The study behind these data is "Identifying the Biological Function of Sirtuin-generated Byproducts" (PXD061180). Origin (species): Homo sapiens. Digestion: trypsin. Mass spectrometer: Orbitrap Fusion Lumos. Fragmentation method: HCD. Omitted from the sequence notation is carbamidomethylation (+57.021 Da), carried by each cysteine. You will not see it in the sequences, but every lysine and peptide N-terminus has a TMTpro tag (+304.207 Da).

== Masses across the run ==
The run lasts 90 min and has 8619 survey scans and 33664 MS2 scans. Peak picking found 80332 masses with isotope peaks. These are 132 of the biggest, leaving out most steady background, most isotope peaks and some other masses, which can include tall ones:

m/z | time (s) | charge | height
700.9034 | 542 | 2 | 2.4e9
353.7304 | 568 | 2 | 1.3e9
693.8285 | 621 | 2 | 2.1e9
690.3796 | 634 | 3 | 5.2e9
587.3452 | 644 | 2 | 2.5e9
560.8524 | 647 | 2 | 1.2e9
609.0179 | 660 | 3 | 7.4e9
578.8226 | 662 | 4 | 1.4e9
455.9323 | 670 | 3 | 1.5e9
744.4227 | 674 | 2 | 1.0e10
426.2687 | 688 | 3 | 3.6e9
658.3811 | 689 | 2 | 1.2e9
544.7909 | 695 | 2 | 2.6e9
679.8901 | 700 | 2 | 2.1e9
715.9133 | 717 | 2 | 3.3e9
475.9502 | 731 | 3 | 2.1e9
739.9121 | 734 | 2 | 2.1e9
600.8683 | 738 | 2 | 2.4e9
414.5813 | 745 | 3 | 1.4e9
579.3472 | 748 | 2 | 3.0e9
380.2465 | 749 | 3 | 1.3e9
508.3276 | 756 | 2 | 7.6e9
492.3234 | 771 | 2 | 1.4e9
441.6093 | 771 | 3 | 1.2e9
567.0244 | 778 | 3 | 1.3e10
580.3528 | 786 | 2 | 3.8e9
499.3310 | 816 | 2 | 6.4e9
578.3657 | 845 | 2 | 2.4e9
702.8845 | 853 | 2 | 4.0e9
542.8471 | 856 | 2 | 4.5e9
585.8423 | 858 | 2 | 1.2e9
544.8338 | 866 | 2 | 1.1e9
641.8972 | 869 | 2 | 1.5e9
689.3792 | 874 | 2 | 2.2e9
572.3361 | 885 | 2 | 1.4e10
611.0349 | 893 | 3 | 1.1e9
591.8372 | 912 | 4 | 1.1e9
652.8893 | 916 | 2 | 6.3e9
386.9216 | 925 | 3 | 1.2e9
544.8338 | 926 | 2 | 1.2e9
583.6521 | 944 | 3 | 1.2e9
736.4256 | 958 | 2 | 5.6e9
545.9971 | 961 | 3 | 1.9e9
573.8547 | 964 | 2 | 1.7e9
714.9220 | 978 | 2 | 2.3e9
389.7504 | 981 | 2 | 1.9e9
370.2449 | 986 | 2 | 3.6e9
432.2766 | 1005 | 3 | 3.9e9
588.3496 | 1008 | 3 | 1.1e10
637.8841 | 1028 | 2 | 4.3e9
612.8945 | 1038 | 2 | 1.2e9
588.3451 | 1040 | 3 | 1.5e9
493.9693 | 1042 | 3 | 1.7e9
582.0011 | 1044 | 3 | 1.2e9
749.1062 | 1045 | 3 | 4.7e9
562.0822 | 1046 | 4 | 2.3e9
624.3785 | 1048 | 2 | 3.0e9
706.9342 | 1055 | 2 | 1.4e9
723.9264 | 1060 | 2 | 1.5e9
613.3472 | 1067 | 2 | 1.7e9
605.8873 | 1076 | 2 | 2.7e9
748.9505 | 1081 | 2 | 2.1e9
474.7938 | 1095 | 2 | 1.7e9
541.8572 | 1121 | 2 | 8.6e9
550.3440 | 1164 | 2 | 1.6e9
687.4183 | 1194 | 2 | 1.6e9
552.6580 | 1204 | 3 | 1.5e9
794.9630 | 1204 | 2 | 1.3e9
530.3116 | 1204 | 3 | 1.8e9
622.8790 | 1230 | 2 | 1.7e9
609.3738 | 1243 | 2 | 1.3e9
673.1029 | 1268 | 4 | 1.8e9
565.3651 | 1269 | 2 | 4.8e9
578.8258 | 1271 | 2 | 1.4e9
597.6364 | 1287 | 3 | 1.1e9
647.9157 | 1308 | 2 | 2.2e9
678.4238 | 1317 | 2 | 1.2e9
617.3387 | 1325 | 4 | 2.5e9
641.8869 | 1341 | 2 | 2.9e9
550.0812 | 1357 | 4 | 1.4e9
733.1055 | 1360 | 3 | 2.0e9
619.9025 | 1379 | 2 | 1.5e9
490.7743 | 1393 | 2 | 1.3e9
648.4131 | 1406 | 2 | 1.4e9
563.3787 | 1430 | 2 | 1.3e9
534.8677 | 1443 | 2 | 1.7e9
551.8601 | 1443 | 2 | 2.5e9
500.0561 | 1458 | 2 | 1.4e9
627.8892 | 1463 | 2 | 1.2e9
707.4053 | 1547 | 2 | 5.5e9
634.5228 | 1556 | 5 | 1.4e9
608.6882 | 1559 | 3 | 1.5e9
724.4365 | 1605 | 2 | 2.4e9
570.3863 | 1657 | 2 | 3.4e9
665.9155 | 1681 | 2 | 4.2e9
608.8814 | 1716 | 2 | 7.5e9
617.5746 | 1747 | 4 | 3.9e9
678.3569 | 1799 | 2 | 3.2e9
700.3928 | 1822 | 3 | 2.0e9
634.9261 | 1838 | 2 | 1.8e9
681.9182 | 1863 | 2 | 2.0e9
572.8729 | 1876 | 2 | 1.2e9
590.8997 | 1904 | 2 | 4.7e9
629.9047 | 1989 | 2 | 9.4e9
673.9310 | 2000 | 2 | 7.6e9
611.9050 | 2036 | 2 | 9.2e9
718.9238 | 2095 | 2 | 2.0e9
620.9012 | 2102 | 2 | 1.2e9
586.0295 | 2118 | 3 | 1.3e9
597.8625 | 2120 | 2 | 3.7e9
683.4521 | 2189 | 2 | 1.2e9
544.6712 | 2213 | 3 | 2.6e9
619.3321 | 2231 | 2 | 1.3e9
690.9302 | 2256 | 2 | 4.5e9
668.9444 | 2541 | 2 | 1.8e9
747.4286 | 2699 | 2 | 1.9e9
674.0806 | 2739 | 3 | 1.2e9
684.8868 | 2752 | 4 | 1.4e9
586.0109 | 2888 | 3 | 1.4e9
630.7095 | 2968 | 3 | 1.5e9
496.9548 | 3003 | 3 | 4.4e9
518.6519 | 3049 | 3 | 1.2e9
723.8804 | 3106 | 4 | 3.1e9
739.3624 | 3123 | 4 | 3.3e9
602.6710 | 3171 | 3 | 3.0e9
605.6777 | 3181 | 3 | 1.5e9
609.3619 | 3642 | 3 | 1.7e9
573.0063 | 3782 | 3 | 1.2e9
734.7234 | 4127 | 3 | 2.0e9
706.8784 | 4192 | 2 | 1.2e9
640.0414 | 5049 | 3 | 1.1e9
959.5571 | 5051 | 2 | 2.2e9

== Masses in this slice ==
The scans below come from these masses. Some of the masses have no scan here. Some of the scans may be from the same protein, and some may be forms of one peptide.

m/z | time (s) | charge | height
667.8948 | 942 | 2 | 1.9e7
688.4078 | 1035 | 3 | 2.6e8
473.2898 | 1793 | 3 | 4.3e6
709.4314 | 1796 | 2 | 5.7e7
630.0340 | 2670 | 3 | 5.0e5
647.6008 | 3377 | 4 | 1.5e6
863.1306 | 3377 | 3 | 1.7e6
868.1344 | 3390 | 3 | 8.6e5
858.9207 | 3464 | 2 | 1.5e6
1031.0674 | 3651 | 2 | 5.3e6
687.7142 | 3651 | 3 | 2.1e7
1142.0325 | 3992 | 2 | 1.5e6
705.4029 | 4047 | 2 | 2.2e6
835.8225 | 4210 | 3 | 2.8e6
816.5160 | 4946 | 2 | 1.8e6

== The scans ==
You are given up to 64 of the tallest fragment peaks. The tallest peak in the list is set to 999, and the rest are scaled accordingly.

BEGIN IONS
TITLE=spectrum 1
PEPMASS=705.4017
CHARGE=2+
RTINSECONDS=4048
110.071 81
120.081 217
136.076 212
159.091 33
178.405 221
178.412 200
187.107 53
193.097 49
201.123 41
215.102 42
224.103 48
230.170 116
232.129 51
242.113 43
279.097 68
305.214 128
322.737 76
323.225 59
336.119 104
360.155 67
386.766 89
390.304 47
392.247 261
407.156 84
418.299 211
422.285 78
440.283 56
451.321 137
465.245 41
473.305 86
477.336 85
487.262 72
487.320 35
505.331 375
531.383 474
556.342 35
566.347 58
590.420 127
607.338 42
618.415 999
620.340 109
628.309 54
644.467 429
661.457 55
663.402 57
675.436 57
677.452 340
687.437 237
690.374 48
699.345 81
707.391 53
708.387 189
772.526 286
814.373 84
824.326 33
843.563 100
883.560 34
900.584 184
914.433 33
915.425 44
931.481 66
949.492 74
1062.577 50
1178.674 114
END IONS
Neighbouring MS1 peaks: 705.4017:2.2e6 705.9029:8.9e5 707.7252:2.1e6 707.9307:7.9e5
Suggested sequence: LLIQAGYDVN (0.99)
Protein: Protein phosphatase 1 regulatory subunit 12A (PPP1R12A, O14974)
Peak annotations:
136.076  imm. Y
215.102  y2-NH3
232.129  y2
305.214  whole tag
336.119  internal GYD
390.304  a1
407.156  internal AGYD
418.299  b1
531.383  b2
644.467  b3
772.526  b4
843.563  b5
883.560  b6-NH3
900.584  b6
1178.674  b8

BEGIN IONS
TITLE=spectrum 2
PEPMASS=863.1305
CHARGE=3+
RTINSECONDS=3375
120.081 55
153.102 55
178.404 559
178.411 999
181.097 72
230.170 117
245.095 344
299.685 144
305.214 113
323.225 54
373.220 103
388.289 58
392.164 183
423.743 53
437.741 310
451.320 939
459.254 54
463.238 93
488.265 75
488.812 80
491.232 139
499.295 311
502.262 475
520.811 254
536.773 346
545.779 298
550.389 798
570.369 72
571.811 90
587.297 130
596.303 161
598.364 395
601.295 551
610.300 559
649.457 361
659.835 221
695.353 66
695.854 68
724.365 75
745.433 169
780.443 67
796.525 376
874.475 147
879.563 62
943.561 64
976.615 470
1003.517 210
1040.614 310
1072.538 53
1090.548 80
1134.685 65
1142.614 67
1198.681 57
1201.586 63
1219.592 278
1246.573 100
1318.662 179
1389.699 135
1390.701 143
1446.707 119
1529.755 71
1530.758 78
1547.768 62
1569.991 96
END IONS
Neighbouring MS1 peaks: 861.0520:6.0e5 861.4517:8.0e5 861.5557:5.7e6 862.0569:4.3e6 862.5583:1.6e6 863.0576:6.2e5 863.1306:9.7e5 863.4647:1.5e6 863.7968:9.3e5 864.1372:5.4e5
Suggested sequence: GHVFEESQ(deam)VAGTPM(ox)FVVK (0.99)
Protein: Elongation factor 2 (EEF2, P13639)
Peak annotations:
120.081  imm. F
245.095  internal PM(ox)
299.685  b3^2
305.214  whole tag
373.220  b4^2
392.164  internal PM(ox)F
437.741  b5^2
451.320  y1
488.812  y6-CH4SO^2
491.232  internal PM(ox)FV
499.295  b2
502.262  b6^2
520.811  y6^2
536.773  b7-H2O^2
545.779  b7^2
550.389  y2
570.369  a3
598.364  b3
601.295  b8-H2O^2
610.300  b8^2
649.457  y3
659.835  b9^2
695.353  b10^2
695.854  b10^2 13C
745.433  b4
796.525  y4
874.475  b5
879.563  y5-CH4SO
943.561  y5
976.615  y6-CH4SO
1003.517  b6
1040.614  y6
1072.538  b7-H2O
1090.548  b7
1134.685  y8-CH4SO
1198.681  y8
1201.586  b8-H2O
1219.592  b8
1318.662  b9
1389.699  b10
1390.701  b10 13C
1446.707  b11
1529.755  b12-H2O
1530.758  b12-H2O 13C
1547.768  b12

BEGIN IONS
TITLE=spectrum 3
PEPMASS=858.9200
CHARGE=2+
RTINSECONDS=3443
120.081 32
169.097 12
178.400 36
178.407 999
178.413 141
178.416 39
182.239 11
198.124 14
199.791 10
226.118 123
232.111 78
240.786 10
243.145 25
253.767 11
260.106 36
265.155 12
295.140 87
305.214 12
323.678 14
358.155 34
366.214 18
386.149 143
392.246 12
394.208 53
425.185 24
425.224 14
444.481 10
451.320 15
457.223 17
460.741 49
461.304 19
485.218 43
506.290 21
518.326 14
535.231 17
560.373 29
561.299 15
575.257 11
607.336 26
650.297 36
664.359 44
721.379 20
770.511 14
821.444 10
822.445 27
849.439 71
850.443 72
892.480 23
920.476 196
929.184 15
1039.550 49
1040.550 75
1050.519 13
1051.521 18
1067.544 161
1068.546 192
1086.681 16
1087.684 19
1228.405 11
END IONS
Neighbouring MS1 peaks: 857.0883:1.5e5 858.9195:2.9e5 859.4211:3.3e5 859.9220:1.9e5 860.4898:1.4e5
Suggested sequence: SNTGGQAFPQCVF (0.99)
Protein: Elongation factor 2 (EEF2, P13639)
Peak annotations:
120.081  imm. F
265.155  y2
305.214  whole tag
392.246  b1
425.185  y3
506.290  b2
535.231  y4-H2O
607.336  b3
650.297  y5
664.359  b4
721.379  b5
821.444  a6
849.439  b6
850.443  b6 13C
892.480  a7
920.476  b7
1039.550  a8
1050.519  b8-NH3
1067.544  b8
1068.546  b8 13C

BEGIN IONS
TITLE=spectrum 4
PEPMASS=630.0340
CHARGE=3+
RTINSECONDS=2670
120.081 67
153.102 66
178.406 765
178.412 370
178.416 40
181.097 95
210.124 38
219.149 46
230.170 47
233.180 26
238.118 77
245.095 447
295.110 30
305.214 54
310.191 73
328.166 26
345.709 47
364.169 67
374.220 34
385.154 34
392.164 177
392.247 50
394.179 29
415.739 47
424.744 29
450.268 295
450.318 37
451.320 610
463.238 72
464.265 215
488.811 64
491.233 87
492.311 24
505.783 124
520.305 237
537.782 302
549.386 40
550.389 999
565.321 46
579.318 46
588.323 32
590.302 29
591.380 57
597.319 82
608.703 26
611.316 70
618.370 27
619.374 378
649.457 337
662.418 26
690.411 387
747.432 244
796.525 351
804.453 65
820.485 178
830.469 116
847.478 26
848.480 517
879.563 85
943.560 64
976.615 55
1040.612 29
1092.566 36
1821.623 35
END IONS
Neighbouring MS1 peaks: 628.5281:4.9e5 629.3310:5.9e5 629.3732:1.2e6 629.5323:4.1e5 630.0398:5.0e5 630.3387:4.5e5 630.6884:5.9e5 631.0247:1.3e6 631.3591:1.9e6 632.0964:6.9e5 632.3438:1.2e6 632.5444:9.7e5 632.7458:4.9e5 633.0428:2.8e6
Compared with scan 2, this peptide measures about 699.29 Da lighter. The peaks in common include that scan's y1, y2, y3, y4, y5 and y6. Shifted by that mass: scan 2's b8 to 520.305 (b2 here), b9 to 619.374 (b3 here), b10 to 690.411 (b4 here), b11 to 747.432 (b5 here), b12 to 848.480 (b6 here).
Suggested sequence: SQVAGTPM(ox)FVVK (0.99)
Protein: Elongation factor 2 (EEF2, P13639)
Peak annotations:
120.081  imm. F
245.095  internal PM(ox)
295.110  internal M(ox)F
305.214  whole tag
392.164  internal PM(ox)F
392.247  b1
394.179  internal M(ox)FV
451.320  y1
491.233  internal PM(ox)FV
492.311  a2
520.305  b2
550.389  y2
590.302  internal PM(ox)FVV
591.380  a3
608.703  parent-CH4SO^3
619.374  b3
649.457  y3
662.418  a4
690.411  b4
747.432  b5
796.525  y4
820.485  a6
830.469  b6-H2O
848.480  b6
879.563  y5-CH4SO
943.560  y5
976.615  y6-CH4SO
1040.612  y6
1092.566  b8

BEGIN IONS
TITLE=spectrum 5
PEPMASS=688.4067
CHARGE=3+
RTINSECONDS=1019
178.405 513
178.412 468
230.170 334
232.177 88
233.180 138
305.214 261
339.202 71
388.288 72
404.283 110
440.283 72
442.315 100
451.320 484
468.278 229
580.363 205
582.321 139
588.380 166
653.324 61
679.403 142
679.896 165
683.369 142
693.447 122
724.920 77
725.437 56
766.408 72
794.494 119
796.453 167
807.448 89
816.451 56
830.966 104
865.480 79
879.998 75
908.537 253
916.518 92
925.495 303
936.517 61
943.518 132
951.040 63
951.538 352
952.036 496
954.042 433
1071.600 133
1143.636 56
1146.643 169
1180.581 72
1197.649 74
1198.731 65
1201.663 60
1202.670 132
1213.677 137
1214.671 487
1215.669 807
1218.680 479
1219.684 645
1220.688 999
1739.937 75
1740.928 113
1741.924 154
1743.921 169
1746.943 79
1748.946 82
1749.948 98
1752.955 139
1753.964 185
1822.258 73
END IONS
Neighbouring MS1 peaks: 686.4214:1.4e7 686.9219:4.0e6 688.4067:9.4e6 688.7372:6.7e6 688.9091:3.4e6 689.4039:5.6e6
Suggested sequence: CTSIVAEDKK (0.65)
Protein: Acid ceramidase (ASAH1, Q13510), if the peptide is right
Peak annotations:
305.214  whole tag
442.315  y2^2
451.320  y1
653.324  b3
766.408  b4
865.480  b5
936.517  b6
1180.581  b8
1198.731  y5

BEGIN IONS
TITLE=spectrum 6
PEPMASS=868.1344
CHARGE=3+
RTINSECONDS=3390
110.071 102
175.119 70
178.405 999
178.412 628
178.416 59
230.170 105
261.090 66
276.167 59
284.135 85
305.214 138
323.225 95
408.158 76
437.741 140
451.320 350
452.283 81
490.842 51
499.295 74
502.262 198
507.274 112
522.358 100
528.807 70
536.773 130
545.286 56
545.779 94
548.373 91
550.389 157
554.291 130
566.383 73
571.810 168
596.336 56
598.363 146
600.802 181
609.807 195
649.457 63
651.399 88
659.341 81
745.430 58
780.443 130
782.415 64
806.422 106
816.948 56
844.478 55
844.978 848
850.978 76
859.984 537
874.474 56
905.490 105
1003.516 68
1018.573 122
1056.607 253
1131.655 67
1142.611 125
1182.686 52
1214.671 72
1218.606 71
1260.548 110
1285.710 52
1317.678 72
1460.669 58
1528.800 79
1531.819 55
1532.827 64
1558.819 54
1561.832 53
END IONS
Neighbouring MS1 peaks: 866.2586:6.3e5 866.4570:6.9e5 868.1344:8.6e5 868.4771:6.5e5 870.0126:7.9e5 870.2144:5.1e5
Against scan 2, this peptide measures about 15.01 Da heavier. Shared peaks include that scan's b5, b5^2, b6, b6^2, b7^2, y1, y2 and y3.
Suggested sequence: GHVFEESQVAGTPM(diox)FVVK (0.85)
Protein: Elongation factor 2 (EEF2, P13639)
Peak annotations:
110.071  imm. H
305.214  whole tag
408.158  internal PM(diox)F
437.741  b5^2
451.320  y1
499.295  b2
502.262  b6^2
528.807  y6^2
536.773  b7-H2O^2
545.779  b7^2
550.389  y2
598.363  b3
600.802  b8-H2O^2
609.807  b8^2
649.457  y3
659.341  b9^2
745.430  b4
874.474  b5
1003.516  b6
1056.607  y6
1214.671  y8
1218.606  b8
1285.710  y9
1317.678  b9

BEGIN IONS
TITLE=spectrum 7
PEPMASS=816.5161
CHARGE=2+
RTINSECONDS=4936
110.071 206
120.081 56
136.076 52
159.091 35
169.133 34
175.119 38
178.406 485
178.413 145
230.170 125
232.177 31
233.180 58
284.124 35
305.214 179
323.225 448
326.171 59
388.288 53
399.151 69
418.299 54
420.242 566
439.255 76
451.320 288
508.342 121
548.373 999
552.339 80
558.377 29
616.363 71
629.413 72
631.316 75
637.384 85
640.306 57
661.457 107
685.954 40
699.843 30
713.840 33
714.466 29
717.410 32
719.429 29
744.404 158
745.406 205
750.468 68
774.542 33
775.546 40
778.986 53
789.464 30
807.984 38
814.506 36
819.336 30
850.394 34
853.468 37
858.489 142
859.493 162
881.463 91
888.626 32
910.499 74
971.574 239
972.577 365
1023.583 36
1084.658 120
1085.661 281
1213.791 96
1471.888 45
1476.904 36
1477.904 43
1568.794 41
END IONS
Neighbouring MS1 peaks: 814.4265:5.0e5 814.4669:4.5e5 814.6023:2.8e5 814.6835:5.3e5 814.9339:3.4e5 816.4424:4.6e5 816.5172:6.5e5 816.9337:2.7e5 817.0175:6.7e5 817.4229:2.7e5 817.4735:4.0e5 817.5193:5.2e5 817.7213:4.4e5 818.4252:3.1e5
Suggested sequence: DPVEILIPK (0.99)
Protein: 7SK snRNA methylphosphate capping enzyme (MEPCE, Q7L2J0)
Peak annotations:
305.214  whole tag
326.171  internal PVE
420.242  b1
439.255  internal PVEI
451.320  y1
548.373  y2
552.339  internal PVEIL
558.377  y7^2
616.363  b3
661.457  y3
717.410  a4
745.406  b4
774.542  y4
858.489  b5
971.574  b6
1084.658  b7

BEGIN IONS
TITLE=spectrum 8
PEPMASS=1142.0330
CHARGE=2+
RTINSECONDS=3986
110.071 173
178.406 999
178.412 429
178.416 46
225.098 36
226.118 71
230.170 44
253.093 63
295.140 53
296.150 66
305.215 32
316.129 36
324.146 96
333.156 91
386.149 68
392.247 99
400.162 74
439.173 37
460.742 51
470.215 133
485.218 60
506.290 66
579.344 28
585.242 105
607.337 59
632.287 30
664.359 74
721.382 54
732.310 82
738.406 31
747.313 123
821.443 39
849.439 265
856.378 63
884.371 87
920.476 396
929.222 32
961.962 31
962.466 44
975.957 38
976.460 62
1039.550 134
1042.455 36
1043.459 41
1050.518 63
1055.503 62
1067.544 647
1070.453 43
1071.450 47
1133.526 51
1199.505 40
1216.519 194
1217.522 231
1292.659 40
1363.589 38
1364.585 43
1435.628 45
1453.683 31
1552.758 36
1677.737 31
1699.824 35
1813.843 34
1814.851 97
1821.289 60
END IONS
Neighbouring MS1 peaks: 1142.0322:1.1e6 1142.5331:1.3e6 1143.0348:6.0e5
Relative to scan 3, the neutral mass is about 566.23 Da heavier. Shared peaks include that scan's b1, b2, b3, b4, b5, b6, b7 and b8. Moved by the same mass: that scan's y5 to 1216.519 (y9 here).
Suggested sequence: SNTGGQAFPQCVFDHWQ (0.99)
Protein: Elongation factor 2 (EEF2, P13639)
Peak annotations:
110.071  imm. H
225.098  internal DH-CO
226.118  internal PQ
253.093  internal DH
296.150  internal HW-CO
305.215  whole tag
316.129  y2-NH3
324.146  internal HW
333.156  y2
386.149  internal PQC
392.247  b1
400.162  internal FDH
439.173  internal DHW
470.215  y3
485.218  internal PQCV
506.290  b2
579.344  a3
585.242  y4
607.337  b3
632.287  internal PQCVF
664.359  b4
721.382  b5
732.310  y5
747.313  internal PQCVFD
821.443  a6
849.439  b6
920.476  b7
975.957  b15^2
976.460  b15^2 13C
1039.550  a8
1050.518  b8-NH3
1067.544  b8
1133.526  parent-NH3^2
1199.505  y9-NH3
1216.519  y9
1217.522  y9 13C
1292.659  b10
1363.589  y10
1364.585  y10 13C
1813.843  b14

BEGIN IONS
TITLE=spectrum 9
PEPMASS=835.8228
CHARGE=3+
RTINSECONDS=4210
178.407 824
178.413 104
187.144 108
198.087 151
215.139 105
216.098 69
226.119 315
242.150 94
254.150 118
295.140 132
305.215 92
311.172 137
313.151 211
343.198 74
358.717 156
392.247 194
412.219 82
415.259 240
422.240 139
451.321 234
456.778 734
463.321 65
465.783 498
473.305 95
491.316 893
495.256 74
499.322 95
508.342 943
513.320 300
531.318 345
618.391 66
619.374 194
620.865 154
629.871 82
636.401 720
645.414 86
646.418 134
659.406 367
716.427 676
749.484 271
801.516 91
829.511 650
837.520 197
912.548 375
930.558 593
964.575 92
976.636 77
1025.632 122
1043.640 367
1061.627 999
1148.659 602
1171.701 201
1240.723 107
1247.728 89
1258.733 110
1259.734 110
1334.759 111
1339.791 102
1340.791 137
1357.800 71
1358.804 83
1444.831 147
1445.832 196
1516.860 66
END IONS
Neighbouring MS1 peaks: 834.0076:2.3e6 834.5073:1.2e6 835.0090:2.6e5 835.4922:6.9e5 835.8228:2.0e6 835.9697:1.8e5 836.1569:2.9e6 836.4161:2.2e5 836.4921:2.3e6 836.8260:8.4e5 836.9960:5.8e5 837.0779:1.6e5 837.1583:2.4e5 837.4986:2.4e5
Suggested sequence: SVPAGLTLQSVSPQSLQGK (0.99)
Protein: Pleckstrin homology domain-containing family A member 5 (PLEKHA5, Q9HAU0)
Peak annotations:
187.144  internal LT-CO
198.087  internal QS-H2O
215.139  internal LT
216.098  internal QS
226.119  internal PQ
242.150  internal LQ
295.140  internal SPQ-H2O
305.215  whole tag
313.151  internal SPQ
343.198  internal TLQ
392.247  b1
412.219  internal VSPQ
451.321  y1
463.321  a2
473.305  b2-H2O
491.316  b2
508.342  y2
531.318  y7^2
618.391  y3-H2O
619.374  y3-NH3
636.401  y3
659.406  b4
716.427  b5
749.484  y4
801.516  a6
829.511  b6
912.548  b7-H2O
930.558  b7
964.575  y6
1025.632  b8-H2O
1043.640  b8
1061.627  y7
1148.659  y8
1171.701  b9
1240.723  b10-H2O
1247.728  y9
1258.733  b10
1259.734  b10 13C
1334.759  y10
1339.791  b11-H2O
1340.791  b11-H2O 13C
1357.800  b11
1358.804  b11 13C
1444.831  b12
1445.832  b12 13C

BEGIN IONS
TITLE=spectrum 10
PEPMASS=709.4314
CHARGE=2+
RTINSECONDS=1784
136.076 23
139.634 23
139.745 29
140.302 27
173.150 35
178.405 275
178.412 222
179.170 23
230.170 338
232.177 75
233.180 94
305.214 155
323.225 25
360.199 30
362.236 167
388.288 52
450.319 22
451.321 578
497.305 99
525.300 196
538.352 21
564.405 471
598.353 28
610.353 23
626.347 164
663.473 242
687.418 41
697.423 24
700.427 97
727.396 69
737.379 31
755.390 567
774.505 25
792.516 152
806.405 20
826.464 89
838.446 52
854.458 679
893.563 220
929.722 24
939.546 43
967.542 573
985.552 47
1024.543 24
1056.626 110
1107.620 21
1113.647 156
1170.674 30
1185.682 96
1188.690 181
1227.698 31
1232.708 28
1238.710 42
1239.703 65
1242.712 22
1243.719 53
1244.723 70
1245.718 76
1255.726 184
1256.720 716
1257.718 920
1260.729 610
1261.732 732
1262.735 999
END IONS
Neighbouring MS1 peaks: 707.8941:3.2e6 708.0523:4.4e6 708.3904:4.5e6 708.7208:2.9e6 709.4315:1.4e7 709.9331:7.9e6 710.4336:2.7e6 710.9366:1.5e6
Suggested sequence: GYTEVLK (0.99)
Protein: Protein phosphatase 1 regulatory subunit 12A (PPP1R12A, O14974)
Peak annotations:
136.076  imm. Y
305.214  whole tag
362.236  b1
451.321  y1
497.305  a2
525.300  b2
564.405  y2
598.353  a3
626.347  b3
663.473  y3
700.427  parent-H2O^2
727.396  a4
737.379  b4-H2O
755.390  b4
774.505  y4-H2O
792.516  y4
826.464  a5
854.458  b5
893.563  y5
939.546  a6
967.542  b6
1056.626  y6

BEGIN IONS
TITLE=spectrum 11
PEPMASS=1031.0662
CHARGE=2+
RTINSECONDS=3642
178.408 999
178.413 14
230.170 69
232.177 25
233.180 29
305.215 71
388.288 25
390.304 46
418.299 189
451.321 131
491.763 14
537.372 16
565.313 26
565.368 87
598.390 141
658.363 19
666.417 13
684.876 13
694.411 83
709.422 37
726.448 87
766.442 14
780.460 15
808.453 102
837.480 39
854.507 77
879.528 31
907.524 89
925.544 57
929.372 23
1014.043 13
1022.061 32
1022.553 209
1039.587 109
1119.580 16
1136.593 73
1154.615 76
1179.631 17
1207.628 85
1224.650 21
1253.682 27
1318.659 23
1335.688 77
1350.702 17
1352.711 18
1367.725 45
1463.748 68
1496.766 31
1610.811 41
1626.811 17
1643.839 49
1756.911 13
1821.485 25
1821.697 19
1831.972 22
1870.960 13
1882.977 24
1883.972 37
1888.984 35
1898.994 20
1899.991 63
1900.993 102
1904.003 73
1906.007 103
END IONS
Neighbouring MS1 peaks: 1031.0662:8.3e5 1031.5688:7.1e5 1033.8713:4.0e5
Suggested sequence: LFENVDNAQQFK (0.99)
Protein: Heme oxygenase 2 (HMOX2, P30519)
Peak annotations:
305.215  whole tag
390.304  a1
418.299  b1
451.321  y1
537.372  a2
565.368  b2
598.390  y2
666.417  a3
694.411  b3
709.422  y3-NH3
726.448  y3
780.460  a4
808.453  b4
837.480  y4-NH3
854.507  y4
879.528  a5
907.524  b5
925.544  y5
1022.061  parent-H2O^2
1022.553  b6
1039.587  y6
1136.593  b7
1154.615  y7
1179.631  a8
1207.628  b8
1253.682  y8
1318.659  b9-NH3
1335.688  b9
1350.702  y9-NH3
1367.725  y9
1463.748  b10
1496.766  y10
1610.811  b11
1626.811  y11-NH3
1643.839  y11

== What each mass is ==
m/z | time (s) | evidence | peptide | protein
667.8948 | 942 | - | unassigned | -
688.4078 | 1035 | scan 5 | CTSIVAEDKK (uncertain) | ASAH1, if the peptide is right
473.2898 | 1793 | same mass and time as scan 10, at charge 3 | GYTEVLK | PPP1R12A
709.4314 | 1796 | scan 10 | GYTEVLK | PPP1R12A
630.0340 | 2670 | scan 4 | SQVAGTPM(ox)FVVK | EEF2
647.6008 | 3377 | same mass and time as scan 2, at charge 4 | GHVFEESQ(deam)VAGTPM(ox)FVVK | EEF2
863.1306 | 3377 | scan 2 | GHVFEESQ(deam)VAGTPM(ox)FVVK | EEF2
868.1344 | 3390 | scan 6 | GHVFEESQVAGTPM(diox)FVVK | EEF2
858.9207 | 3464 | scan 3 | SNTGGQAFPQCVF | EEF2
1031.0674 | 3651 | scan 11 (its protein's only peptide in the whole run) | LFENVDNAQQFK | HMOX2 (rests on one peptide)
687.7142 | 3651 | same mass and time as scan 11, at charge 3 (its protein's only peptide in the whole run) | LFENVDNAQQFK | HMOX2 (rests on one peptide)
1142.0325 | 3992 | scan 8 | SNTGGQAFPQCVFDHWQ | EEF2
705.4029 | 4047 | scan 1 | LLIQAGYDVN | PPP1R12A
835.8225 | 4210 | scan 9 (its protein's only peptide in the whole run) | SVPAGLTLQSVSPQSLQGK | PLEKHA5 (rests on one peptide)
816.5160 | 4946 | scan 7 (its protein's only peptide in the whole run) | DPVEILIPK | MEPCE (rests on one peptide)

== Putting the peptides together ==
- Scans 1 and 10: 2 peptides of Protein phosphatase 1 regulatory subunit 12A (PPP1R12A, O14974). These scans cover residues 210-226 of its 1030 residues.
- Scans 2, 3, 4, 6 and 8: 4 peptides of Elongation factor 2 (EEF2, P13639). These scans cover residues 768-785 and 802-818 of its 858 residues.